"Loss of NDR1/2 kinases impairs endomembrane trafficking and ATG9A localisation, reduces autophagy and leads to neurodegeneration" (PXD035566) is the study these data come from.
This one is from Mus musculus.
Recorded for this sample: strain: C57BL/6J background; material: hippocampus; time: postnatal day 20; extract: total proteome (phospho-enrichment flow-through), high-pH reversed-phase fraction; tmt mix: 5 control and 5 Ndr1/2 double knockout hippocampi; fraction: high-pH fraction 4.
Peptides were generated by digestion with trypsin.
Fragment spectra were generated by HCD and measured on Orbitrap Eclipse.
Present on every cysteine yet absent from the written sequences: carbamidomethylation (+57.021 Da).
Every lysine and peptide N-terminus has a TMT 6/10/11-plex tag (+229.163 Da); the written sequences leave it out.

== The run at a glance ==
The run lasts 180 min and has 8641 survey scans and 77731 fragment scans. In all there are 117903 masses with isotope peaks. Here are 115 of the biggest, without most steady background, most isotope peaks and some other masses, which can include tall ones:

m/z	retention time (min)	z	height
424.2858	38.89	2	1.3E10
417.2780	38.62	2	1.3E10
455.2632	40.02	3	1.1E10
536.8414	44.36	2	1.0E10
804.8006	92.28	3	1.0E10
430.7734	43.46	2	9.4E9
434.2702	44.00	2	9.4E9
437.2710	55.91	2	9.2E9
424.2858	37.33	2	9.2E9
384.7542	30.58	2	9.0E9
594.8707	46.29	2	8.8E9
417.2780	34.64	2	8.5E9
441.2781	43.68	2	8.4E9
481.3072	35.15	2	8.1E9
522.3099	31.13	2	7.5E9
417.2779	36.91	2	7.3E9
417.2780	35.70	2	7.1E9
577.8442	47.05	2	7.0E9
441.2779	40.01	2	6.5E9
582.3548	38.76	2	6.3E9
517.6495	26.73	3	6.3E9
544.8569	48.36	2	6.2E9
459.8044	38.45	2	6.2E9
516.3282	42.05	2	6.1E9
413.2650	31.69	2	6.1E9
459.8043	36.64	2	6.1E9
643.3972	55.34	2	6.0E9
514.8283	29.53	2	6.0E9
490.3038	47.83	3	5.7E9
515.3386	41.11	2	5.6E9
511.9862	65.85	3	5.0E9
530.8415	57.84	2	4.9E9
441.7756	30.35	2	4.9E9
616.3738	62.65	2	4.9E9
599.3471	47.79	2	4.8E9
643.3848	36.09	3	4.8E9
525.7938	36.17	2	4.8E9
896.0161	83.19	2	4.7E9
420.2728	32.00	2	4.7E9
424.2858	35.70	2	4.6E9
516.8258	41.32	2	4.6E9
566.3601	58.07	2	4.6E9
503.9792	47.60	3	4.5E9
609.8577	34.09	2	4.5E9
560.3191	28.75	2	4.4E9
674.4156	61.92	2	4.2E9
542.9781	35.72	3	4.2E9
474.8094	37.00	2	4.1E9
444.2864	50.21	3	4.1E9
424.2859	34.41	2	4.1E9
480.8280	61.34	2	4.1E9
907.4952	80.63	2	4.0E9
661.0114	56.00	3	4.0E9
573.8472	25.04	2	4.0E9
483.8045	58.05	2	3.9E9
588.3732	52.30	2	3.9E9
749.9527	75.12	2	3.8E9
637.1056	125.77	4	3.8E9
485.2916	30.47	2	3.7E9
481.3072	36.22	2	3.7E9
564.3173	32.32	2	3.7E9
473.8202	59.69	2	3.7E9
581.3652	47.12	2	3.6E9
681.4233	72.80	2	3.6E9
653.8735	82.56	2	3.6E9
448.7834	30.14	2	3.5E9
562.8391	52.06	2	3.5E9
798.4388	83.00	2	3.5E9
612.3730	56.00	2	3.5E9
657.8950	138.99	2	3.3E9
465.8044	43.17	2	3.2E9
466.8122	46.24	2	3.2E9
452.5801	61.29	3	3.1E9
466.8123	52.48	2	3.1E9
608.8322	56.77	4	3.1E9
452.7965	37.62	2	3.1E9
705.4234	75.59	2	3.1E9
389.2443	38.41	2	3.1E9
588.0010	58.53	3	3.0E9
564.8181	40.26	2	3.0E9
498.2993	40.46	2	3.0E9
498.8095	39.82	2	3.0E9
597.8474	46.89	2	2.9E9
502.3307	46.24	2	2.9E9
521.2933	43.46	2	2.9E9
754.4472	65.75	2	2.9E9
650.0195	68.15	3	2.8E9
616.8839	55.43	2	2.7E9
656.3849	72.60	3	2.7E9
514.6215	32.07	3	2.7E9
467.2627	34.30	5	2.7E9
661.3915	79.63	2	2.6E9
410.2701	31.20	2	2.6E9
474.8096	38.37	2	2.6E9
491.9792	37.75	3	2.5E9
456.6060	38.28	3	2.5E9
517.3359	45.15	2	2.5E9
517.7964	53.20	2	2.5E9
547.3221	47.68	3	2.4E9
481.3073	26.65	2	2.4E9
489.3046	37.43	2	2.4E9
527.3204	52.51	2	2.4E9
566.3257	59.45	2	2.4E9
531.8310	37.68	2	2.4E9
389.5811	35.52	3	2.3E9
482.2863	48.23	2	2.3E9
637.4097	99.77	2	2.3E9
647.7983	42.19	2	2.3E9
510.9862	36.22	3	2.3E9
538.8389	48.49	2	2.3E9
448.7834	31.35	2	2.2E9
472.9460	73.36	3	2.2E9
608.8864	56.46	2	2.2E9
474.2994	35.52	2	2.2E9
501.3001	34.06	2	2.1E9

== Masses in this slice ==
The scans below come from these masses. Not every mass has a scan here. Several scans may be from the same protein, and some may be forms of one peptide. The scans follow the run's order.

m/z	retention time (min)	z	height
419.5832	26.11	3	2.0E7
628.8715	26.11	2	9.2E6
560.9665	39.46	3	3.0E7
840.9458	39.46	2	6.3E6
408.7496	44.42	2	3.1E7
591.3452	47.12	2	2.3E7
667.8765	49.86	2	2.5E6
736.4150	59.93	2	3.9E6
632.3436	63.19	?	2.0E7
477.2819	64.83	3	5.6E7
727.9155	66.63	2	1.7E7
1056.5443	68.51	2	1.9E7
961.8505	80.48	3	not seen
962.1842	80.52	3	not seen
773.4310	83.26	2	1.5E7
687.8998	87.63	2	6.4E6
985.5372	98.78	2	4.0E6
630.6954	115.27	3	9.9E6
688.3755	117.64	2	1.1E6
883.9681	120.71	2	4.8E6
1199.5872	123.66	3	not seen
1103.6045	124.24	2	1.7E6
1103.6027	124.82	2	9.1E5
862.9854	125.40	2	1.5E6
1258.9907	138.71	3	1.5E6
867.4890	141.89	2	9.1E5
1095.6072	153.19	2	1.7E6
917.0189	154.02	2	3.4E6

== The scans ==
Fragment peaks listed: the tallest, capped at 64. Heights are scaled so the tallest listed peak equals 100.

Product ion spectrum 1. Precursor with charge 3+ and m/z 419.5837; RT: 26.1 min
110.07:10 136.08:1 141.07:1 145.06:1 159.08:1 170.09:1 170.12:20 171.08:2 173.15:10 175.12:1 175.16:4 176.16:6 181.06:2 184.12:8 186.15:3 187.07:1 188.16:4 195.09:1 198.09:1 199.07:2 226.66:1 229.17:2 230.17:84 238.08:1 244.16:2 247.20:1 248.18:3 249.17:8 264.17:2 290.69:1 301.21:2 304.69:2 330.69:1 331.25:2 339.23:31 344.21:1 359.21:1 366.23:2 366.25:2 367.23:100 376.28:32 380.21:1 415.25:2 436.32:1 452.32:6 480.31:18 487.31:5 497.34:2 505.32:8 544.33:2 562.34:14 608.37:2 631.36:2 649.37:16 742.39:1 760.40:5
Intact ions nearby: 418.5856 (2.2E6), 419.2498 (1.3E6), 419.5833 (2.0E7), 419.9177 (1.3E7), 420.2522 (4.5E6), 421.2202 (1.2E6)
Fragment assignments: 376.28 = y_1 +K, 505.32 = y_2 +E, 562.34 = y_3 +G, 649.37 = y_4 +S, 367.23 = b_1 +H, 184.12 = b_1(2+), 480.31 = b_2 +L, 608.37 = b_3 +Q, 304.69 = b_3(2+), 487.31 = y_2-H2O, 244.16 = y_2-H2O(2+), 544.33 = y_3-H2O, 631.36 = y_4-H2O, 760.40 = y_5-NH3, 380.21 = y_5-H2O(2+), 339.23 = a_1, 452.32 = a_2, 145.06 = internal SG, 159.08 = internal GE-CO, 187.07 = internal GE, 110.07 = imm(H), 230.17 = whole tag
Ranked matches: {"HLQSGEK": 0.99}
Protein: Cell cycle and apoptosis regulator protein 2 (Ccar2, Q8VDP4)

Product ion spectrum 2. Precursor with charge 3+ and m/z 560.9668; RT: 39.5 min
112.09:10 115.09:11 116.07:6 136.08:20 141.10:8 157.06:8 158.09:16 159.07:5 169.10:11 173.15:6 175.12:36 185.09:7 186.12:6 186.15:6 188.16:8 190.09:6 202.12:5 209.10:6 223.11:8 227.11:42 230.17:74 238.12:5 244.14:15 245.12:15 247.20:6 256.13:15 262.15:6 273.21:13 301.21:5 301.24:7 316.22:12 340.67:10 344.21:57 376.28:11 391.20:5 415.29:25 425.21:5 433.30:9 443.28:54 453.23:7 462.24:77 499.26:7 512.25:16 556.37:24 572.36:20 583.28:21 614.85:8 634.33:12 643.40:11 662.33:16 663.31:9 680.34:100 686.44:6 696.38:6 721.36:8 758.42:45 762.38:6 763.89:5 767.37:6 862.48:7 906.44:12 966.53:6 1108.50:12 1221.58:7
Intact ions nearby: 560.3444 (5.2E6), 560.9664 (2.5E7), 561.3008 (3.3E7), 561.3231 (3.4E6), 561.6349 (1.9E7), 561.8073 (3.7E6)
Fragment assignments: 175.12 = y_1 +R, 262.15 = y_2 +S, 425.21 = y_3 +Y, 512.25 = y_4 +S, 583.28 = y_5 +A, 680.34 = y_6 +P, 340.67 = y_6(2+), 462.24 = y_8(2+) +SR, 344.21 = b_1 +N, 443.28 = b_2 +V, 556.37 = b_3 +L, 643.40 = b_4 +S, 758.42 = b_5 +D, 158.09 = y_1-NH3, 244.14 = y_2-H2O, 245.12 = y_2-NH3, 662.33 = y_6-H2O, 663.31 = y_6-NH3, 906.44 = y_8-NH3, 453.23 = y_8-H2O(2+), 1108.50 = y_10-NH3, 1221.58 = y_11-NH3, 316.22 = a_1, 415.29 = a_2, 141.10 = internal PA-CO, 169.10 = internal PA, 238.12 = internal PAS-H2O, 256.13 = internal PAS, 112.09 = imm(R-NH3), 136.08 = imm(Y), 230.17 = whole tag
Ranked matches: {"NVLSDSRPASYSR": 0.99}
Protein: Coronin-1B (Coro1b, Q9WUM3)

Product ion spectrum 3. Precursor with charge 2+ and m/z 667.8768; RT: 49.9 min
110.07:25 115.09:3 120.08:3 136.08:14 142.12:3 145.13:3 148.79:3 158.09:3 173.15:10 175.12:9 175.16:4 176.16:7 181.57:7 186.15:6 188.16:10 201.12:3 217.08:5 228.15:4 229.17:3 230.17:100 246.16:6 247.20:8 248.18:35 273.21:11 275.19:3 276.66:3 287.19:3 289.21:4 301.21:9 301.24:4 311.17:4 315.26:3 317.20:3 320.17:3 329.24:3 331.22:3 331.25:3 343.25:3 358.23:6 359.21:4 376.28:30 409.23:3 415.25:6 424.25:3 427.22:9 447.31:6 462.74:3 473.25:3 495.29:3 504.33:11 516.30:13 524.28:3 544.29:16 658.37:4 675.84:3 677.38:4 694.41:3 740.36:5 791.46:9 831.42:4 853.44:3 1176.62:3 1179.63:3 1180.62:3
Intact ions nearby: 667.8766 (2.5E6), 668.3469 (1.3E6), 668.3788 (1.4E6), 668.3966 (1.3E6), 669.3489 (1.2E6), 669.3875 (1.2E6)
Fragment assignments: 376.28 = y_1 +K, 447.31 = y_2 +A, 504.33 = y_3 +G, 694.41 = y_4 +W[Trp->Kynurenin], 791.46 = y_5 +P, 301.21 = b_1 +A, 358.23 = b_2 +G, 415.25 = b_3 +G, 544.29 = b_4 +E, 831.42 = b_6 +PW[Trp->Kynurenin], 677.38 = y_4-NH3, 273.21 = a_1, 516.30 = a_4, 230.17 = whole tag
Ranked matches: {"AGGEPW[Trp->Kynurenin]GAK": 0.90}
Protein: Cell cycle and apoptosis regulator protein 2 (Ccar2, Q8VDP4)

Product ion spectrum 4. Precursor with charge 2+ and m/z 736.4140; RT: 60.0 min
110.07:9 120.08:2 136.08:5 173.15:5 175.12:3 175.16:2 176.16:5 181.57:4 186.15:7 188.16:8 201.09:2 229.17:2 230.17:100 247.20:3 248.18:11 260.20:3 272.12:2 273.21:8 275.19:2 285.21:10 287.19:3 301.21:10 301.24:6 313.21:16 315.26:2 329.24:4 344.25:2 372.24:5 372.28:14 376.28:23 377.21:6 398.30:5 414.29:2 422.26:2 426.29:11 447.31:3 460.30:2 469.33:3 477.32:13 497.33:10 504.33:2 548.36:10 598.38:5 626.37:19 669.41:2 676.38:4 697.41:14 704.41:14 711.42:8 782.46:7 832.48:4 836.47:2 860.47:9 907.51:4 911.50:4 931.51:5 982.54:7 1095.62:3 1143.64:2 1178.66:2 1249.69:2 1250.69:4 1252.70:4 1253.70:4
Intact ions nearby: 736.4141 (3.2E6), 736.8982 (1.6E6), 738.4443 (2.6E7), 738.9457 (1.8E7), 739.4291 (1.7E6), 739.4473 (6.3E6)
Fragment assignments: 376.28 = y_1 +K, 477.32 = y_2 +T, 548.36 = y_3 +A, 711.42 = y_4 +Y, 782.46 = y_5 +A, 911.50 = y_6 +E, 982.54 = y_7 +A, 1095.62 = y_8 +I, 377.21 = b_1 +M[Oxidation], 460.30 = y_2-NH3, 426.29 = b_2-CH4SO, 497.33 = b_3-CH4SO, 626.37 = b_4-CH4SO, 697.41 = b_5-CH4SO, 860.47 = b_6-CH4SO, 931.51 = b_7-CH4SO, 704.41 = p-CH4SO(2+), 136.08 = imm(Y), 230.17 = whole tag
Ranked matches: {"M[Oxidation]IAEAYATK": 0.99}
Protein: Tetratricopeptide repeat protein 7B (Ttc7b, E9Q6P5)

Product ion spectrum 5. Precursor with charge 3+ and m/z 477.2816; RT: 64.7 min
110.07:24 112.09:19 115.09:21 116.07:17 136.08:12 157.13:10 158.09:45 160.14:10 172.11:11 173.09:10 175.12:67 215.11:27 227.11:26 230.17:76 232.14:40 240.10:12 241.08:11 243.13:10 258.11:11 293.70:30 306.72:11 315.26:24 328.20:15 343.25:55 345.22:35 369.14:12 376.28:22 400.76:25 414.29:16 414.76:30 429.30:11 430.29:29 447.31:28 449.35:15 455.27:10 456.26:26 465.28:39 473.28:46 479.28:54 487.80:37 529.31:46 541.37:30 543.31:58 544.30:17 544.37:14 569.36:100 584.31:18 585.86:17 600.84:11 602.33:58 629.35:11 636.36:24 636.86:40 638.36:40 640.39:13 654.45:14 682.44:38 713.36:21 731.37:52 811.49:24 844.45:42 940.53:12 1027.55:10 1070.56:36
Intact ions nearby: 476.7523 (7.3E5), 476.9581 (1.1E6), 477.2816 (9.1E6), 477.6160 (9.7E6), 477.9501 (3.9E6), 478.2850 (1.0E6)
Fragment assignments: 175.12 = y_1 +R, 232.14 = y_2 +G, 345.22 = y_3 +L, 473.28 = y_4 +Q, 602.33 = y_5 +E, 731.37 = y_6 +E, 844.45 = y_7 +L, 544.30 = y_9(2+) +SR, 343.25 = b_1 +I, 430.29 = b_2 +S, 293.70 = b_3(2+) +R, 414.76 = b_5(2+) +LE, 479.28 = b_6(2+) +E, 543.31 = b_7(2+) +Q, 158.09 = y_1-NH3, 215.11 = y_2-NH3, 328.20 = y_3-NH3, 455.27 = y_4-H2O, 456.26 = y_4-NH3, 584.31 = y_5-H2O, 713.36 = y_6-H2O, 1070.56 = y_9-NH3, 569.36 = b_3-NH3, 682.44 = b_4-NH3, 811.49 = b_5-NH3, 940.53 = b_6-NH3, 315.26 = a_1, 240.10 = internal EQ-H2O, 243.13 = internal LE, 258.11 = internal EQ, 112.09 = imm(R-NH3), 230.17 = whole tag
Ranked matches: {"ISRLEEQLGR": 0.99}
Protein: Coronin-1B (Coro1b, Q9WUM3)

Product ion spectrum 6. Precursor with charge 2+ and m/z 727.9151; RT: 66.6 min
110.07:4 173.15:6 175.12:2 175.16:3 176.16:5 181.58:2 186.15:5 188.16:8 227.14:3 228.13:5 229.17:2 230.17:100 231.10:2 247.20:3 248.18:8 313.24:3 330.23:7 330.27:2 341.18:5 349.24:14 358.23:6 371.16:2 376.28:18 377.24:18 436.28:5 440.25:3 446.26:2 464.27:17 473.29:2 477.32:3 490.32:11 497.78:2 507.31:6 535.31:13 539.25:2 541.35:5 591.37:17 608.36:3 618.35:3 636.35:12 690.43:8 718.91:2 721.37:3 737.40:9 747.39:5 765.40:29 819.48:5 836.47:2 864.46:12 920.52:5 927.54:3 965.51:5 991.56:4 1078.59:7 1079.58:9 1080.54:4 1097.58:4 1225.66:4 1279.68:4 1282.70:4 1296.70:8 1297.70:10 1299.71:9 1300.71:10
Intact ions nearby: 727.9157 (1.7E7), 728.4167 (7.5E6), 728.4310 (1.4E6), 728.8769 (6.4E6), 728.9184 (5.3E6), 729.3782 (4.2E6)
Fragment assignments: 376.28 = y_1 +K, 490.32 = y_2 +N, 591.37 = y_3 +T, 690.43 = y_4 +V, 819.48 = y_5 +E, 920.52 = y_6 +T, 991.56 = y_7 +A, 1078.59 = y_8 +S, 377.24 = b_1 +F, 464.27 = b_2 +S, 535.31 = b_3 +A, 636.35 = b_4 +T, 765.40 = b_5 +E, 864.46 = b_6 +V, 965.51 = b_7 +T, 473.29 = y_2-NH3, 446.26 = b_2-H2O, 618.35 = b_4-H2O, 747.39 = b_5-H2O, 349.24 = a_1, 436.28 = a_2, 507.31 = a_3, 608.36 = a_4, 737.40 = a_5, 836.47 = a_6, 718.91 = p-H2O(2+), 231.10 = internal TE, 230.17 = whole tag
Ranked matches: {"FSATEVTNK": 0.99}
Protein: Cell cycle and apoptosis regulator protein 2 (Ccar2, Q8VDP4)

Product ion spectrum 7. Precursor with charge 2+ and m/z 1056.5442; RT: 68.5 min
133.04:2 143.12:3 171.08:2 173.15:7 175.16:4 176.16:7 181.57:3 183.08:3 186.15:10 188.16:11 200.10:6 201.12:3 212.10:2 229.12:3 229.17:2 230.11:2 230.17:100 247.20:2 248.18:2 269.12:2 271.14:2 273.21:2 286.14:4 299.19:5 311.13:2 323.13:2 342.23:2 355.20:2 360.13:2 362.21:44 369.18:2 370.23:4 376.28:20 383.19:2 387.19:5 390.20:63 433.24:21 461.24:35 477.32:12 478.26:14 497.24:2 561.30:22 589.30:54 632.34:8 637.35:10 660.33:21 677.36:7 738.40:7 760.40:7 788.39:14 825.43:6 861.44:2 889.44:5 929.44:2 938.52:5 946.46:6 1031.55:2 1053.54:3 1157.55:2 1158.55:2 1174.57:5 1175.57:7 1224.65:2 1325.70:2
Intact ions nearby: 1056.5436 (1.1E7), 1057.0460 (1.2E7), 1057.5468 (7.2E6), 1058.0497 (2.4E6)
Fragment assignments: 376.28 = y_1 +K, 477.32 = y_2 +T, 637.35 = y_3 +C, 738.40 = y_4 +T, 825.43 = y_5 +S, 938.52 = y_6 +L, 1053.54 = y_7 +D, 390.20 = b_1 +C, 461.24 = b_2 +A, 589.30 = b_3 +Q, 660.33 = b_4 +A, 788.39 = b_5 +Q, 889.44 = b_6 +T, 946.46 = b_7 +G, 1174.57 = b_9 +ID, 929.44 = b_7-NH3, 1157.55 = b_9-NH3, 362.21 = a_1, 433.24 = a_2, 561.30 = a_3, 632.34 = a_4, 760.40 = a_5, 861.44 = a_6, 200.10 = internal AQ, 201.12 = internal LS, 212.10 = internal QT-H2O, 229.12 = internal ID, 230.11 = internal QT, 271.14 = internal AQA, 286.14 = internal GID, 387.19 = internal TGID, 133.04 = imm(C(cam)), 230.17 = whole tag, 1158.55 = b_9-NH3 isotope, 1175.57 = b_9 isotope
Ranked matches: {"CAQAQTGIDLSTCTK": 0.99}
Protein: Cell cycle and apoptosis regulator protein 2 (Ccar2, Q8VDP4)

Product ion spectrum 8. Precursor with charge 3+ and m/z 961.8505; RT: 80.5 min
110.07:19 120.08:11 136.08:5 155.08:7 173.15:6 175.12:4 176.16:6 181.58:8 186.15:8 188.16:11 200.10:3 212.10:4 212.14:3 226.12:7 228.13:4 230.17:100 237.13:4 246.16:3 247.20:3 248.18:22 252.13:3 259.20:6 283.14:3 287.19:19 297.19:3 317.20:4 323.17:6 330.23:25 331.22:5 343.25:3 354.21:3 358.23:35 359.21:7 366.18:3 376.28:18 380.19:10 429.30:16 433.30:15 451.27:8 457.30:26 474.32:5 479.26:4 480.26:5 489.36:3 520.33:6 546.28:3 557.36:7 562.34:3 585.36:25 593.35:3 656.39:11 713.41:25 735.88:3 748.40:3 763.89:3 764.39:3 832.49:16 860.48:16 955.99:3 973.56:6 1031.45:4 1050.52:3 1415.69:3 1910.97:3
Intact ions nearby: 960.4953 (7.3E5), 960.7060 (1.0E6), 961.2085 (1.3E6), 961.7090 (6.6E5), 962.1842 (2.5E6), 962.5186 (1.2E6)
Fragment assignments: 376.28 = y_1 +K, 433.30 = y_2 +G, 562.34 = y_3 +E, 748.40 = y_5 +GE, 1050.52 = y_9, 1910.97 = y_18, 955.99 = y_18(2+), 287.19 = b_1 +G, 358.23 = b_2 +A, 457.30 = b_3 +V, 585.36 = b_4 +Q, 656.39 = b_5 +A, 713.41 = b_6 +G, 860.48 = b_7 +F, 973.56 = b_8 +L, 1415.69 = y_12-NH3, 259.20 = a_1, 330.23 = a_2, 429.30 = a_3, 557.36 = a_4, 832.49 = a_7, 155.08 = internal PG, 200.10 = internal QA, 226.12 = internal GPA, 228.13 = internal VQ, 252.13 = internal PGP, 283.14 = internal GPAG, 323.17 = internal PGPA, 380.19 = internal PGPAG, 479.26 = internal PGPAGV, 120.08 = imm(F), 230.17 = whole tag
Ranked matches: {"GAVQAGFLPGPAGVPREGSGTGEEGK": 0.99}
Protein: Exocyst complex component 8 (Exoc8, Q6PGF7)

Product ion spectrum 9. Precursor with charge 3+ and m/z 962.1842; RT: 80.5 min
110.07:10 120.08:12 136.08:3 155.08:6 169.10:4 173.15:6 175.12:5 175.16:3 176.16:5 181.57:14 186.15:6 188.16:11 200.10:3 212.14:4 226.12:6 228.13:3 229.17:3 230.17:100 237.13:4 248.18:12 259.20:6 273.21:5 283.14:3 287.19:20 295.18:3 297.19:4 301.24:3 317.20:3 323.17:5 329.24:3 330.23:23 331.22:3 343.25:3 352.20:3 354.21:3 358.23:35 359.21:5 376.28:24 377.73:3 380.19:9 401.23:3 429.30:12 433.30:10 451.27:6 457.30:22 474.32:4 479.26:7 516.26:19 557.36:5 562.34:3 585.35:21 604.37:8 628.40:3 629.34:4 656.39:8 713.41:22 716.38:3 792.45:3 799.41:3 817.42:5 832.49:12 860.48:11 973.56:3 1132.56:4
Fragment assignments: 376.28 = y_1 +K, 433.30 = y_2 +G, 562.34 = y_3 +E, 287.19 = b_1 +G, 358.23 = b_2 +A, 457.30 = b_3 +V, 585.35 = b_4 +Q, 656.39 = b_5 +A, 713.41 = b_6 +G, 860.48 = b_7 +F, 973.56 = b_8 +L, 259.20 = a_1, 330.23 = a_2, 429.30 = a_3, 557.36 = a_4, 628.40 = a_5, 832.49 = a_7, 226.12 = internal GPA, 228.13 = internal AGV, 283.14 = internal GPAG, 323.17 = internal PGPA, 380.19 = internal PGPAG, 479.26 = internal PGPAGV, 120.08 = imm(F), 230.17 = whole tag
Ranked matches: {"GAVQAGFLPGPAGVPREGSGTGEEGK with an M+1 precursor": 0.90}
Protein: Exocyst complex component 8 (Exoc8, Q6PGF7)

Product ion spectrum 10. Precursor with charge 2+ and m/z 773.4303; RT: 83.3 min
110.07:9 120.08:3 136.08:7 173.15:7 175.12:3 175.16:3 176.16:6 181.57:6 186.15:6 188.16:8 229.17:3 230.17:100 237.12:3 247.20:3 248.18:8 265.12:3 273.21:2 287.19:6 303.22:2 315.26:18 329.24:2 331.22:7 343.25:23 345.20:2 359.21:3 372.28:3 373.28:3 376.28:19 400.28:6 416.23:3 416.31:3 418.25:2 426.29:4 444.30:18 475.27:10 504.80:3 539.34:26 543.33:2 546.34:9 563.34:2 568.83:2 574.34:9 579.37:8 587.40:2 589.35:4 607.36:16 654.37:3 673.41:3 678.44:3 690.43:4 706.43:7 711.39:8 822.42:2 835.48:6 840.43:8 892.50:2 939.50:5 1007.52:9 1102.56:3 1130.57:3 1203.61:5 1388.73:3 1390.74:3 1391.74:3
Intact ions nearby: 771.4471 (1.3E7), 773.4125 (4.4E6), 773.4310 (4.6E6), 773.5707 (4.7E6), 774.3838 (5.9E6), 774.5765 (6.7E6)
Fragment assignments: 376.28 = y_1 +K, 539.34 = y_2 +Y, 654.37 = y_3 +D, 711.39 = y_4 +G, 840.43 = y_5 +E, 939.50 = y_6 +V, 1102.56 = y_7 +Y, 1203.61 = y_8 +T, 343.25 = b_1 +L, 444.30 = b_2 +T, 607.36 = b_3 +Y, 706.43 = b_4 +V, 835.48 = b_5 +E, 892.50 = b_6 +G, 1007.52 = b_7 +D, 822.42 = y_5-H2O, 426.29 = b_2-H2O, 589.35 = b_3-H2O, 315.26 = a_1, 416.31 = a_2, 579.37 = a_3, 678.44 = a_4, 237.12 = internal TY-CO, 265.12 = internal TY, 136.08 = imm(Y), 230.17 = whole tag
Ranked matches: {"LTYVEGDYK": 0.99}
Protein: Tetratricopeptide repeat protein 7B (Ttc7b, E9Q6P5)

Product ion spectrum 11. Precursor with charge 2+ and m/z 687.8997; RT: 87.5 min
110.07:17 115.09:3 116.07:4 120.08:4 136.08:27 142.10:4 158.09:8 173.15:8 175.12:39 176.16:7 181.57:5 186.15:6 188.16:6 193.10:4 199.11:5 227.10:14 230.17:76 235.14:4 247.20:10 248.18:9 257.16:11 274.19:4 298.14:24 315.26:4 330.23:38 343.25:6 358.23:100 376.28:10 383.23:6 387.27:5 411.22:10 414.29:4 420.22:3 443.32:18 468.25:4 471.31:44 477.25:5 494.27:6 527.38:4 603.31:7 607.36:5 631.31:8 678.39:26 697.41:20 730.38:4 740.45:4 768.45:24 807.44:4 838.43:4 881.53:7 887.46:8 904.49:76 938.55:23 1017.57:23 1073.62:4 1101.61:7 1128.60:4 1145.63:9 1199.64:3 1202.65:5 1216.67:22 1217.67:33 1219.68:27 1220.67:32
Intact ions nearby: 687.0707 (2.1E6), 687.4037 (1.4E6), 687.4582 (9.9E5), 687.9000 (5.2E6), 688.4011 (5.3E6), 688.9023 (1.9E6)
Fragment assignments: 175.12 = y_1 +R, 274.19 = y_2 +V, 494.27 = y_4 +GY, 607.36 = y_5 +L, 678.39 = y_6 +A, 807.44 = y_7 +E, 904.49 = y_8 +P, 1017.57 = y_9 +I, 358.23 = b_1 +Q, 471.31 = b_2 +I, 697.41 = b_4 +PE, 768.45 = b_5 +A, 881.53 = b_6 +L, 938.55 = b_7 +G, 1101.61 = b_8 +Y, 158.09 = y_1-NH3, 257.16 = y_2-NH3, 420.22 = y_3-NH3, 477.25 = y_4-NH3, 887.46 = y_8-NH3, 330.23 = a_1, 443.32 = a_2, 740.45 = a_5, 1073.62 = a_8, 199.11 = internal PE-CO, 227.10 = internal PE, 298.14 = internal PEA, 411.22 = internal IPEA, 468.25 = internal PEALG, 631.31 = internal PEALGY, 136.08 = imm(Y), 230.17 = whole tag
Ranked matches: {"QIPEALGYVR": 0.99}
Protein: Tetratricopeptide repeat protein 7B (Ttc7b, E9Q6P5)

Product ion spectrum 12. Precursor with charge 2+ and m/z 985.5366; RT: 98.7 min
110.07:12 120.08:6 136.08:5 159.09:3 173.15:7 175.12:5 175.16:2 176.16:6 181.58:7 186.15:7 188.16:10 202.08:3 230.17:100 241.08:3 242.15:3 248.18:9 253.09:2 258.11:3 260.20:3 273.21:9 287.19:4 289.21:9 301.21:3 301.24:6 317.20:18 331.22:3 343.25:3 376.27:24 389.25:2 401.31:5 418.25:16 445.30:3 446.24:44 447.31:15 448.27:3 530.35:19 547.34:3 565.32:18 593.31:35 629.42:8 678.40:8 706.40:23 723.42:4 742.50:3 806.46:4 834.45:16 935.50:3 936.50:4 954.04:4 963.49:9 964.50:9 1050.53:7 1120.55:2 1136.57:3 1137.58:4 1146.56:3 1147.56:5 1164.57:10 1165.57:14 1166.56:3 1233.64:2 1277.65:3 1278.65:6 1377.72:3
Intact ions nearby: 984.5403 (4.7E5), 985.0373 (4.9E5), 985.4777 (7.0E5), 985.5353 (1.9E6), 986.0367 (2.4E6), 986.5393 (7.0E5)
Fragment assignments: 376.27 = y_1 +K, 447.31 = y_2 +A, 317.20 = b_1 +S, 446.24 = b_2 +E, 593.31 = b_3 +F, 706.40 = b_4 +L, 834.45 = b_5 +Q, 963.49 = b_6 +E, 1050.53 = b_7 +S, 1164.57 = b_8 +N, 1277.65 = b_9 +L, 530.35 = y_3-CH4SO, 629.42 = y_4-CH4SO, 742.50 = y_5-CH4SO, 1146.56 = b_8-H2O, 289.21 = a_1, 418.25 = a_2, 565.32 = a_3, 678.40 = a_4, 806.46 = a_5, 935.50 = a_6, 1136.57 = a_8, 202.08 = internal SN, 242.15 = internal LQ, 258.11 = internal QE, 120.08 = imm(F), 230.17 = whole tag, 964.50 = b_6 isotope, 1137.58 = a_8 isotope, 1165.57 = b_8 isotope
Ranked matches: {"SEFLQESNLVM[Oxidation]AK": 0.99}
Protein: Tetratricopeptide repeat protein 7B (Ttc7b, E9Q6P5)

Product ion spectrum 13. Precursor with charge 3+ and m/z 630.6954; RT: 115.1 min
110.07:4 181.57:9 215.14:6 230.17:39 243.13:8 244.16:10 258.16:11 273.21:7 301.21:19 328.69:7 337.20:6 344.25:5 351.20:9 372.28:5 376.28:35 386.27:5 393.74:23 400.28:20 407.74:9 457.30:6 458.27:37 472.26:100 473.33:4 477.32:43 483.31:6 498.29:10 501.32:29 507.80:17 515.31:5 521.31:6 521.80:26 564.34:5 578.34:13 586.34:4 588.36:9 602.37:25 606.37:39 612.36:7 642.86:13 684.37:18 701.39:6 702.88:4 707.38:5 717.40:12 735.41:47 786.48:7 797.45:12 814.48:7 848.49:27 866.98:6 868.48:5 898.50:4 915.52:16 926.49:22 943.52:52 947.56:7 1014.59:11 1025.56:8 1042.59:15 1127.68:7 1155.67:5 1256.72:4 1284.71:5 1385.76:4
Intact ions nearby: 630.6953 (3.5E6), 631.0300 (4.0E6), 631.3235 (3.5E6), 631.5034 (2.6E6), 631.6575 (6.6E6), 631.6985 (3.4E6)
Fragment assignments: 376.28 = y_1 +K, 477.32 = y_2 +T, 606.37 = y_3 +E, 735.41 = y_4 +E, 848.49 = y_5 +L, 947.56 = y_6 +V, 386.27 = b_1 +R, 515.31 = b_2 +E, 258.16 = b_2(2+), 701.39 = b_3 +W, 351.20 = b_3(2+), 814.48 = b_4 +L, 407.74 = b_4(2+), 943.52 = b_5 +E, 472.26 = b_5(2+), 1042.59 = b_6 +V, 521.80 = b_6(2+), 1155.67 = b_7 +L, 578.34 = b_7(2+), 1284.71 = b_8 +E, 642.86 = b_8(2+), 707.38 = b_9(2+) +E, 588.36 = y_3-H2O, 717.40 = y_4-H2O, 586.34 = y_8-H2O(2+), 498.29 = b_2-NH3, 684.37 = b_3-NH3, 797.45 = b_4-NH3, 926.49 = b_5-NH3, 1025.56 = b_6-NH3, 786.48 = a_4, 915.52 = a_5, 1014.59 = a_6, 1127.68 = a_7, 1256.72 = a_8, 215.14 = internal LE-CO, 243.13 = internal LE, 230.17 = whole tag
Ranked matches: {"REWLEVLEETK": 0.99}
Protein: Exocyst complex component 8 (Exoc8, Q6PGF7)

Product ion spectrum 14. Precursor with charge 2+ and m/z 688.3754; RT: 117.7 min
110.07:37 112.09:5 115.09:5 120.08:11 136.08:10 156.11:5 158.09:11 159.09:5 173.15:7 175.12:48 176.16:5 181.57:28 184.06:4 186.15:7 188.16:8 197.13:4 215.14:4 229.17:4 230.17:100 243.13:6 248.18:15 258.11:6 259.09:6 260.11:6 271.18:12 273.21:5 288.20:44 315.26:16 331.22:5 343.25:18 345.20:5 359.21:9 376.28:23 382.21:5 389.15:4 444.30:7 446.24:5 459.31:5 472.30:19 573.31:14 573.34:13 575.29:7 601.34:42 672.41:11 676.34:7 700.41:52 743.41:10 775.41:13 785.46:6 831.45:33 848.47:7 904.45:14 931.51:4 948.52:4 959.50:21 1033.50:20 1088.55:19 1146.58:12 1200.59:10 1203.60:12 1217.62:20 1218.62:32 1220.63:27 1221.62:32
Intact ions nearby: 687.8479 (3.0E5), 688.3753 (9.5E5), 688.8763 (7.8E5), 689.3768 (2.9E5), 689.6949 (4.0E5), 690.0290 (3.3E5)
Fragment assignments: 175.12 = y_1 +R, 288.20 = y_2 +L, 676.34 = y_5 +MQE, 775.41 = y_6 +V, 904.45 = y_7 +E, 1033.50 = y_8 +E, 343.25 = b_1 +L, 472.30 = b_2 +E, 601.34 = b_3 +E, 700.41 = b_4 +V, 831.45 = b_5 +M, 959.50 = b_6 +Q, 1088.55 = b_7 +E, 158.09 = y_1-NH3, 271.18 = y_2-NH3, 315.26 = a_1, 444.30 = a_2, 573.34 = a_3, 672.41 = a_4, 931.51 = a_6, 215.14 = internal EL-CO, 243.13 = internal EL, 258.11 = internal QE, 259.09 = internal EE, 260.11 = internal MQ, 389.15 = internal MQE, 112.09 = imm(R-NH3), 230.17 = whole tag
Ranked matches: {"LEEVMQELR": 0.99}
Protein: Coronin-1B (Coro1b, Q9WUM3)

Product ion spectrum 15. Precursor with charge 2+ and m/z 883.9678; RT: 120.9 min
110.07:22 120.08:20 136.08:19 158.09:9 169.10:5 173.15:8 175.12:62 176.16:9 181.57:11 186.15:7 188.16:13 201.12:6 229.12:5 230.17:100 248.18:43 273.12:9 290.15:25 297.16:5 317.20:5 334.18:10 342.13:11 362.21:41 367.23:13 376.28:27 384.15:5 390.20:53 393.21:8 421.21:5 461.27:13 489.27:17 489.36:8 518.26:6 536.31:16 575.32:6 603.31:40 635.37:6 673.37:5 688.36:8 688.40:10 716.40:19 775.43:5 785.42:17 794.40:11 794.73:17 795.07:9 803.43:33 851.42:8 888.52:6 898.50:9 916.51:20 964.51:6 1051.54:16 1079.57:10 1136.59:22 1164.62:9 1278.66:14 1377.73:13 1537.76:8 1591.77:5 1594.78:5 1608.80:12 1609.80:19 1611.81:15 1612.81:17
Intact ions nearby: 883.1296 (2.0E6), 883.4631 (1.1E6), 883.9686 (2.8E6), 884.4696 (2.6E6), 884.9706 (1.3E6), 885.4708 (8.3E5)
Fragment assignments: 175.12 = y_1 +R, 290.15 = y_2 +D, 518.26 = y_4 +VE, 688.36 = y_6 +GI, 851.42 = y_7 +Y, 964.51 = y_8 +L, 1051.54 = y_9 +S, 1164.62 = y_10 +L, 1278.66 = y_11 +N, 1377.73 = y_12 +V, 390.20 = b_1 +C, 489.27 = b_2 +V, 603.31 = b_3 +N, 716.40 = b_4 +L, 803.43 = b_5 +S, 916.51 = b_6 +L, 1079.57 = b_7 +Y, 1136.59 = b_8 +G, 158.09 = y_1-NH3, 273.12 = y_2-NH3, 785.42 = b_5-H2O, 898.50 = b_6-H2O, 362.21 = a_1, 461.27 = a_2, 575.32 = a_3, 688.40 = a_4, 775.43 = a_5, 888.52 = a_6, 201.12 = internal LS, 229.12 = internal VE, 334.18 = internal LYG, 421.21 = internal SLYG, 136.08 = imm(Y), 230.17 = whole tag
Ranked matches: {"CVNLSLYGIVEDR": 0.99}
Protein: Cell cycle and apoptosis regulator protein 2 (Ccar2, Q8VDP4)

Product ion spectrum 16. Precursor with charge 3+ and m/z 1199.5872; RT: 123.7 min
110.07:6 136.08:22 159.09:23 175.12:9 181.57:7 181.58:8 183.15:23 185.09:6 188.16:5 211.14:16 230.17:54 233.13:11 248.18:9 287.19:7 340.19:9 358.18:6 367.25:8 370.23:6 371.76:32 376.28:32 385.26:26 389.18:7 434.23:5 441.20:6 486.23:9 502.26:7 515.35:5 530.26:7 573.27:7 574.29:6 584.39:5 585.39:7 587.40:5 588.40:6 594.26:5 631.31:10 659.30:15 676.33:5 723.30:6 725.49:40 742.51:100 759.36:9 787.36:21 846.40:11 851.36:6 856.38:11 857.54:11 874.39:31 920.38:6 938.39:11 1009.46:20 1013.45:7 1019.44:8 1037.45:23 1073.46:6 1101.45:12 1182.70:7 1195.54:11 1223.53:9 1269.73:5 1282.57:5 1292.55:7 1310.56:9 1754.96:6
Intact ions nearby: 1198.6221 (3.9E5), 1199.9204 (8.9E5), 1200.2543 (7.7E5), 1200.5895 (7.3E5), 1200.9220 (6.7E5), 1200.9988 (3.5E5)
Fragment assignments: 376.28 = y_1 +K, 742.51 = y_4 +PLR, 371.76 = y_4(2+), 857.54 = y_5 +D, 1182.70 = y_8 +PLD, 1269.73 = y_9 +S, 1754.96 = y_13, 287.19 = b_1 +G, 434.23 = b_2 +M[Oxidation], 594.26 = b_3 +C, 723.30 = b_4 +E, 851.36 = b_5 +Q, 938.39 = b_6 +S, 1101.45 = b_7 +Y, 515.35 = y_2-NH3, 725.49 = y_4-NH3, 370.23 = b_2-CH4SO, 530.26 = b_3-CH4SO, 659.30 = b_4-CH4SO, 787.36 = b_5-CH4SO, 874.39 = b_6-CH4SO, 920.38 = b_6-H2O, 1037.45 = b_7-CH4SO, 1223.53 = b_8-CH4SO, 1310.56 = b_9-CH4SO, 1073.46 = a_7, 183.15 = internal PL-CO, 185.09 = internal SP, 211.14 = internal PL, 340.19 = internal PLE, 358.18 = internal PPY, 367.25 = internal PLR, 389.18 = internal PYQ, 441.20 = internal PLDD, 486.23 = internal PPYQ, 573.27 = internal PPYQS, 136.08 = imm(Y), 159.09 = imm(W), 230.17 = whole tag
Ranked matches: {"GM[Oxidation]CEQSYWSPLEEPPYQSPLDDPLRK": 0.99}
Protein: Tetratricopeptide repeat protein 7B (Ttc7b, E9Q6P5)

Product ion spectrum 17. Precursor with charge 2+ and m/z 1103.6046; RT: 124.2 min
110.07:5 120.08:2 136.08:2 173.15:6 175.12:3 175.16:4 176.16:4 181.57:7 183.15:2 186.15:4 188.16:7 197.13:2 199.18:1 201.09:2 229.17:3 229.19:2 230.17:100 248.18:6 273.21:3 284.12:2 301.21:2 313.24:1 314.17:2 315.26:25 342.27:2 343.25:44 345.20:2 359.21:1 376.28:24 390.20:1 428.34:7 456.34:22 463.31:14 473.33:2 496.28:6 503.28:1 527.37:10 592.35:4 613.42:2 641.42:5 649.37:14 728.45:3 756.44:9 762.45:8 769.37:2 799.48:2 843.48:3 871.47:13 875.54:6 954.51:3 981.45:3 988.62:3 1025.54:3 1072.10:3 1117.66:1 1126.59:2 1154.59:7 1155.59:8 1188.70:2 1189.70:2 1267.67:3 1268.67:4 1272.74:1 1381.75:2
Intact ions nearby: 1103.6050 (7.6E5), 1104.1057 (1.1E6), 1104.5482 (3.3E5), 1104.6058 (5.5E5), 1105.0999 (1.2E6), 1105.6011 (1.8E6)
Fragment assignments: 376.28 = y_1 +K, 463.31 = y_2 +S, 592.35 = y_3 +E, 649.37 = y_4 +G, 762.45 = y_5 +L, 875.54 = y_6 +L, 988.62 = y_7 +L, 1117.66 = y_8 +E, 1188.70 = y_9 +A, 343.25 = b_1 +L, 456.34 = b_2 +I, 527.37 = b_3 +A, 641.42 = b_4 +N, 756.44 = b_5 +D, 871.47 = b_6 +D, 954.51 = b_7-CH4SO, 1025.54 = b_8-CH4SO, 1154.59 = b_9-CH4SO, 1267.67 = b_10-CH4SO, 315.26 = a_1, 428.34 = a_2, 613.42 = a_4, 728.45 = a_5, 843.48 = a_6, 201.09 = internal AE, 314.17 = internal AEL, 230.17 = whole tag, 1155.59 = b_9-CH4SO isotope
Ranked matches: {"LIANDDM[Oxidation]AELLLGESK": 0.99}
Protein: Tetratricopeptide repeat protein 7B (Ttc7b, E9Q6P5)

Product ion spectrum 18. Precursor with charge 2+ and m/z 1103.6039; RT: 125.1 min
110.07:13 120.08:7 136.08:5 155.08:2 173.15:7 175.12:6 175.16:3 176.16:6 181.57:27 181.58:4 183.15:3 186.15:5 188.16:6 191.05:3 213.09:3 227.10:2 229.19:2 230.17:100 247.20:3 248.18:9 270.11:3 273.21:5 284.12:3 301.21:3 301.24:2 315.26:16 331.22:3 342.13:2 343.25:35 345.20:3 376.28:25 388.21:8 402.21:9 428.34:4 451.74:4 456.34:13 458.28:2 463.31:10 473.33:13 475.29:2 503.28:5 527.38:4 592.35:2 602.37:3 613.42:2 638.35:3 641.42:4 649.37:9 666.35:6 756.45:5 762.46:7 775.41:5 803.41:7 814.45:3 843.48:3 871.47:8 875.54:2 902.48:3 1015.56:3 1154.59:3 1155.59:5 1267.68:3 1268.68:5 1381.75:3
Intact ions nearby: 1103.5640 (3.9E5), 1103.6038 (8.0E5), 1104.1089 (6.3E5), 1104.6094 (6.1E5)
The same precursor as scan 17. The peaks in common include scan 17's b_5, b_6, y_1, y_2, y_3, y_4, y_5 and y_6.
Fragment assignments: 376.28 = y_1 +K, 463.31 = y_2 +S, 592.35 = y_3 +E, 649.37 = y_4 +G, 762.46 = y_5 +L, 875.54 = y_6 +L, 343.25 = b_1 +L, 456.34 = b_2 +I, 527.38 = b_3 +A, 641.42 = b_4 +N, 756.45 = b_5 +D, 871.47 = b_6 +D, 1154.59 = b_9-CH4SO, 1267.68 = b_10-CH4SO, 315.26 = a_1, 428.34 = a_2, 613.42 = a_4, 843.48 = a_6, 230.17 = whole tag, 1155.59 = b_9-CH4SO isotope
Ranked matches: {"LIANDDM[Oxidation]AELLLGESK": 0.99}
Protein: Tetratricopeptide repeat protein 7B (Ttc7b, E9Q6P5)

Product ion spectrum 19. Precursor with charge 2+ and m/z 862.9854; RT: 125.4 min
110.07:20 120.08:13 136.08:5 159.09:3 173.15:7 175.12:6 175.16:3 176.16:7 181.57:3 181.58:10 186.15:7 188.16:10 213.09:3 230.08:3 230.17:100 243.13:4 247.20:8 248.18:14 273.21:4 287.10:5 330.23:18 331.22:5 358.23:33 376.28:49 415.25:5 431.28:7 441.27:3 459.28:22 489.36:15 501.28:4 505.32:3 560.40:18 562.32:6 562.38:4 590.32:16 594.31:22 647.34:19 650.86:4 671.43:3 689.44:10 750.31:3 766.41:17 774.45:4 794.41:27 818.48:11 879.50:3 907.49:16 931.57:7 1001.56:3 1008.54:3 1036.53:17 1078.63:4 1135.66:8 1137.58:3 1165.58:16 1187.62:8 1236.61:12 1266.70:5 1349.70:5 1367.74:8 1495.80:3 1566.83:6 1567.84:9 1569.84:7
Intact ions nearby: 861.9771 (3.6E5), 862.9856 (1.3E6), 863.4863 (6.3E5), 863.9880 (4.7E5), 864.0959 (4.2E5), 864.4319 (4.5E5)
Fragment assignments: 376.28 = y_1 +K, 489.36 = y_2 +L, 560.40 = y_3 +A, 689.44 = y_4 +E, 818.48 = y_5 +E, 931.57 = y_6 +L, 1078.63 = y_7 +F, 1135.66 = y_8 +G, 1266.70 = y_9 +M, 1367.74 = y_10 +T, 358.23 = b_1 +Q, 459.28 = b_2 +T, 590.32 = b_3 +M, 647.34 = b_4 +G, 794.41 = b_5 +F, 907.49 = b_6 +L, 1036.53 = b_7 +E, 1165.58 = b_8 +E, 1236.61 = b_9 +A, 1349.70 = b_10 +L, 671.43 = y_4-H2O, 441.27 = b_2-H2O, 330.23 = a_1, 431.28 = a_2, 562.32 = a_3, 766.41 = a_5, 879.50 = a_6, 1008.54 = a_7, 1137.58 = a_8, 243.13 = internal LE, 120.08 = imm(F), 230.17 = whole tag
Ranked matches: {"QTMGFLEEALK": 0.99}
Protein: Exocyst complex component 8 (Exoc8, Q6PGF7)

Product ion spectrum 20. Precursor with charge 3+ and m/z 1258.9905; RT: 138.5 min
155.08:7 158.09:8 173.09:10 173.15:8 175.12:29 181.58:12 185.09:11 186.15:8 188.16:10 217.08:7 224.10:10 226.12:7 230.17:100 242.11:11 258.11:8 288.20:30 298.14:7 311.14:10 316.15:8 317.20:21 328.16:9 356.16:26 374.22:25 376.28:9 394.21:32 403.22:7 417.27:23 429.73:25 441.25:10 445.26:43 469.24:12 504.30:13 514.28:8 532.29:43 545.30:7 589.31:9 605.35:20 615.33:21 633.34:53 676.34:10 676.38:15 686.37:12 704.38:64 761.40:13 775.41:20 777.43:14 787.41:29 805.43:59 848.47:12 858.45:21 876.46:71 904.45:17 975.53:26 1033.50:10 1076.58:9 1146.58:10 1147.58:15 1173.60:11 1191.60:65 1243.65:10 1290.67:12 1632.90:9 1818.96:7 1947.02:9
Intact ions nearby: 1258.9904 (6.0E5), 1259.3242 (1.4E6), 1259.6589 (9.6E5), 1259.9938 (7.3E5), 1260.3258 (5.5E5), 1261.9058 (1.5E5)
Relative to scan 14, the neutral mass is about 2399.21 Da heavier. Recurring here: that scan's y_1, y_2, y_5, y_6, y_7 and y_8.
Fragment assignments: 175.12 = y_1 +R, 288.20 = y_2 +L, 545.30 = y_4 +QE, 676.34 = y_5 +M, 775.41 = y_6 +V, 904.45 = y_7 +E, 1033.50 = y_8 +E, 1146.58 = y_9 +L, 317.20 = b_1 +S, 374.22 = b_2 +G, 445.26 = b_3 +A, 532.29 = b_4 +S, 633.34 = b_5 +T, 704.38 = b_6 +A, 805.43 = b_7 +T, 876.46 = b_8 +A, 975.53 = b_9 +V, 1076.58 = b_10 +T, 1191.60 = b_11 +D, 1290.67 = b_12 +V, 158.09 = y_1-NH3, 514.28 = b_4-H2O, 615.33 = b_5-H2O, 686.37 = b_6-H2O, 787.41 = b_7-H2O, 858.45 = b_8-H2O, 1173.60 = b_11-H2O, 417.27 = a_3, 504.30 = a_4, 605.35 = a_5, 676.38 = a_6, 777.43 = a_7, 848.47 = a_8, 155.08 = internal TA-H2O, 173.09 = internal TA, 185.09 = internal PS, 217.08 = internal TD, 224.10 = internal PSG-H2O, 242.11 = internal PSG, 258.11 = internal QE, 298.14 = internal VTD-H2O, 316.15 = internal VTD, 356.16 = internal PSGN, 469.24 = internal PSGNL, 230.17 = whole tag
Ranked matches: {"SGASTATAVTDVPSGNLAGAGEAGKLEEVMQELR": 0.99}
Protein: Coronin-1B (Coro1b, Q9WUM3)

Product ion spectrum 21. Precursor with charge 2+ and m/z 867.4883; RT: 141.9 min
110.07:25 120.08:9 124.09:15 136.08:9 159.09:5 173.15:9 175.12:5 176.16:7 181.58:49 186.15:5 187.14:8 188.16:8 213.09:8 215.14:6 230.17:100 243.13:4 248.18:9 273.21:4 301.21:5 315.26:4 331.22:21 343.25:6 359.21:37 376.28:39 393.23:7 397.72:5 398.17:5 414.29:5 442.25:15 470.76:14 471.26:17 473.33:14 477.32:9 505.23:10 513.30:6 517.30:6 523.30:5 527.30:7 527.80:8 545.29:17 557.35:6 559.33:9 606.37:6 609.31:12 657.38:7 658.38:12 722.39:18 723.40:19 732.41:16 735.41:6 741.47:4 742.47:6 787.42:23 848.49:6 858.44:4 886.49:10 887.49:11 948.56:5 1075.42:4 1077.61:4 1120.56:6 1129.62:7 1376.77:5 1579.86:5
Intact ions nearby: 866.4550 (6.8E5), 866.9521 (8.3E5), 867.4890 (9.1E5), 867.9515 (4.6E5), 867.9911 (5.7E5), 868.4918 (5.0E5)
Compared with scan 13, the neutral mass is about 156.10 Da lighter. Recurring here: scan 13's y_1, y_2, y_3, y_4 and y_5. Moved by the same mass: scan 13's b_2 to 359.21 (b_1 here), b_3 to 545.29 (b_2 here), b_4 to 658.38 (b_3 here), b_5 to 787.42 (b_4 here), b_6 to 886.49 (b_5 here).
Fragment assignments: 376.28 = y_1 +K, 477.32 = y_2 +T, 606.37 = y_3 +E, 735.41 = y_4 +E, 848.49 = y_5 +L, 359.21 = b_1 +E, 545.29 = b_2 +W, 658.38 = b_3 +L, 787.42 = b_4 +E, 886.49 = b_5 +V, 331.22 = a_1, 517.30 = a_2, 159.09 = imm(W), 230.17 = whole tag, 887.49 = b_5 isotope
Ranked matches: {"EWLEVLEETK": 0.99}
Protein: Exocyst complex component 8 (Exoc8, Q6PGF7)

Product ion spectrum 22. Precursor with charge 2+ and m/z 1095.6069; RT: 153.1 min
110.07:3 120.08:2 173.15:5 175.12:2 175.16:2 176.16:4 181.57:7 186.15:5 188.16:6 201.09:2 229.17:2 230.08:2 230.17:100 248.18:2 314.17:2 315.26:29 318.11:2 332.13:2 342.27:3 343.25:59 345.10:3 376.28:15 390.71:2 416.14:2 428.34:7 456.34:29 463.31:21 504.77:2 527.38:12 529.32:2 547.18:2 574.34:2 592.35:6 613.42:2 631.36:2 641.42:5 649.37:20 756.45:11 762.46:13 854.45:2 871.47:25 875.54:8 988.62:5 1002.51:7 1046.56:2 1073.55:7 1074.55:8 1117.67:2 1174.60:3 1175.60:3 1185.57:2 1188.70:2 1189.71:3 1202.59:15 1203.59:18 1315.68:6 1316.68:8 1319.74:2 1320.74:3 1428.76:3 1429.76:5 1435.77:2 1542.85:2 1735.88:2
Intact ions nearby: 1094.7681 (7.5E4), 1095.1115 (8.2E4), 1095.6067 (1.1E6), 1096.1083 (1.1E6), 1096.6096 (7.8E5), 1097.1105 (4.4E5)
Against scan 18, the neutral mass is about 15.99 Da lighter. Shared peaks include scan 18's b_5, b_6, y_1, y_2, y_3, y_4, y_5 and y_6.
Fragment assignments: 376.28 = y_1 +K, 463.31 = y_2 +S, 592.35 = y_3 +E, 649.37 = y_4 +G, 762.46 = y_5 +L, 875.54 = y_6 +L, 988.62 = y_7 +L, 1117.67 = y_8 +E, 1188.70 = y_9 +A, 1319.74 = y_10 +M, 343.25 = b_1 +L, 456.34 = b_2 +I, 527.38 = b_3 +A, 641.42 = b_4 +N, 756.45 = b_5 +D, 871.47 = b_6 +D, 1002.51 = b_7 +M, 1073.55 = b_8 +A, 1202.59 = b_9 +E, 1315.68 = b_10 +L, 1428.76 = b_11 +L, 574.34 = y_3-H2O, 631.36 = y_4-H2O, 854.45 = b_6-NH3, 1185.57 = b_9-NH3, 315.26 = a_1, 428.34 = a_2, 613.42 = a_4, 1174.60 = a_9, 201.09 = internal AE, 230.08 = internal ND, 314.17 = internal AEL, 318.11 = internal DMA, 332.13 = internal MAE, 345.10 = internal NDD, 416.14 = internal ANDD, 230.17 = whole tag, 1074.55 = b_8 isotope, 1175.60 = a_9 isotope, 1203.59 = b_9 isotope, 1316.68 = b_10 isotope, 1429.76 = b_11 isotope
Ranked matches: {"LIANDDMAELLLGESK": 0.99}
Protein: Tetratricopeptide repeat protein 7B (Ttc7b, E9Q6P5)

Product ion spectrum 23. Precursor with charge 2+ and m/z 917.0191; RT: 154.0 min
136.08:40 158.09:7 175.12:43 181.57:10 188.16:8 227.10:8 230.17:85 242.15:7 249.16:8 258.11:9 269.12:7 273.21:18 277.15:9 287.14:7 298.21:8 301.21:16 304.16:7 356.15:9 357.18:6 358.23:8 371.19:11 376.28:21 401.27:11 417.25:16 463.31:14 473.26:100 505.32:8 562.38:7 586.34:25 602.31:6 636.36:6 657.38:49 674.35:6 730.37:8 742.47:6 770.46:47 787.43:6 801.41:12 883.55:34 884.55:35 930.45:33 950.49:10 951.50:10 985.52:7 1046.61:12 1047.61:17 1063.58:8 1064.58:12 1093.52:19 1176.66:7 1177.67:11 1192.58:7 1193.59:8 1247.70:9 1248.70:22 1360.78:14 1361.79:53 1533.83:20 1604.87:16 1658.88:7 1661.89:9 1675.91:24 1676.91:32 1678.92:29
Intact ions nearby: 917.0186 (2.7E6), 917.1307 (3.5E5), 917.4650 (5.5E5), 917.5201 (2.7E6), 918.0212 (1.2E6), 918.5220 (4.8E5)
Fragment assignments: 175.12 = y_1 +R, 304.16 = y_2 +E, 417.25 = y_3 +I, 674.35 = y_5 +QE, 787.43 = y_6 +L, 950.49 = y_7 +Y, 1063.58 = y_8 +L, 1176.66 = y_9 +L, 1247.70 = y_10 +A, 1360.78 = y_11 +I, 301.21 = b_1 +A, 358.23 = b_2 +G, 473.26 = b_3 +D, 586.34 = b_4 +I, 657.38 = b_5 +A, 770.46 = b_6 +L, 883.55 = b_7 +L, 1046.61 = b_8 +Y, 158.09 = y_1-NH3, 287.14 = y_2-NH3, 273.21 = a_1, 742.47 = a_6, 242.15 = internal LQ, 249.16 = internal LY-CO, 258.11 = internal QE, 277.15 = internal LY, 298.21 = internal IAL, 357.18 = internal GDIA, 371.19 = internal LQE, 136.08 = imm(Y), 230.17 = whole tag, 884.55 = b_7 isotope, 951.50 = y_7 isotope
Ranked matches: {"AGDIALLYLQEIER": 0.99}
Protein: Tetratricopeptide repeat protein 7B (Ttc7b, E9Q6P5)

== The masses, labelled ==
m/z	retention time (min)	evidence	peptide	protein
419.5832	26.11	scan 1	HLQSGEK	Ccar2
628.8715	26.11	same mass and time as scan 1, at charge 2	HLQSGEK	Ccar2
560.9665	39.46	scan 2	NVLSDSRPASYSR	Coro1b
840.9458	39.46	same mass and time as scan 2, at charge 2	NVLSDSRPASYSR	Coro1b
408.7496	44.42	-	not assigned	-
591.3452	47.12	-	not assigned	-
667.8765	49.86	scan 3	AGGEPW[Trp->Kynurenin]GAK	Ccar2
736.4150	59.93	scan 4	M[Oxidation]IAEAYATK	Ttc7b
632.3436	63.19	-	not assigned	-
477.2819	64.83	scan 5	ISRLEEQLGR	Coro1b
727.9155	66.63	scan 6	FSATEVTNK	Ccar2
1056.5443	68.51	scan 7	CAQAQTGIDLSTCTK	Ccar2
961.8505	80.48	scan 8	GAVQAGFLPGPAGVPREGSGTGEEGK	Exoc8
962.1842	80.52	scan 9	GAVQAGFLPGPAGVPREGSGTGEEGK with an M+1 precursor	Exoc8
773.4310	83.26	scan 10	LTYVEGDYK	Ttc7b
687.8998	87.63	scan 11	QIPEALGYVR	Ttc7b
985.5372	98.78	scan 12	SEFLQESNLVM[Oxidation]AK	Ttc7b
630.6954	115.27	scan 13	REWLEVLEETK	Exoc8
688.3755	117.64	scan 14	LEEVMQELR	Coro1b
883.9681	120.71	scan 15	CVNLSLYGIVEDR	Ccar2
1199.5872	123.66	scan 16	GM[Oxidation]CEQSYWSPLEEPPYQSPLDDPLRK	Ttc7b
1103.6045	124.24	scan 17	LIANDDM[Oxidation]AELLLGESK	Ttc7b
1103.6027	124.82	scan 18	LIANDDM[Oxidation]AELLLGESK	Ttc7b
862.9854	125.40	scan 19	QTMGFLEEALK	Exoc8
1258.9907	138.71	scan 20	SGASTATAVTDVPSGNLAGAGEAGKLEEVMQELR	Coro1b
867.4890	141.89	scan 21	EWLEVLEETK	Exoc8
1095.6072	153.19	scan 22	LIANDDMAELLLGESK	Ttc7b
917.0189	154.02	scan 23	AGDIALLYLQEIER	Ttc7b

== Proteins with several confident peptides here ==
- Scans 1, 3, 6, 7 and 15: 5 peptides of Cell cycle and apoptosis regulator protein 2 (Ccar2, Q8VDP4). These scans cover residues 48-54, 207-215, 387-401, 514-526 and 846-854 of its 922 residues.
- Scans 2, 5, 14 and 20: 4 peptides of Coronin-1B (Coro1b, Q9WUM3). These scans cover residues 410-456 and 469-478 of its 484 residues.
- Scans 4, 10, 11, 12, 16, 17, 18, 22 and 23: 7 peptides of Tetratricopeptide repeat protein 7B (Ttc7b, E9Q6P5). These scans cover residues 37-52, 93-114, 140-148, 179-192, 272-297 and 530-539 of its 843 residues.
- Scans 8, 9, 13, 19 and 21: 4 peptides of Exocyst complex component 8 (Exoc8, Q6PGF7). These scans cover residues 124-149, 262-272 and 614-624 of its 716 residues.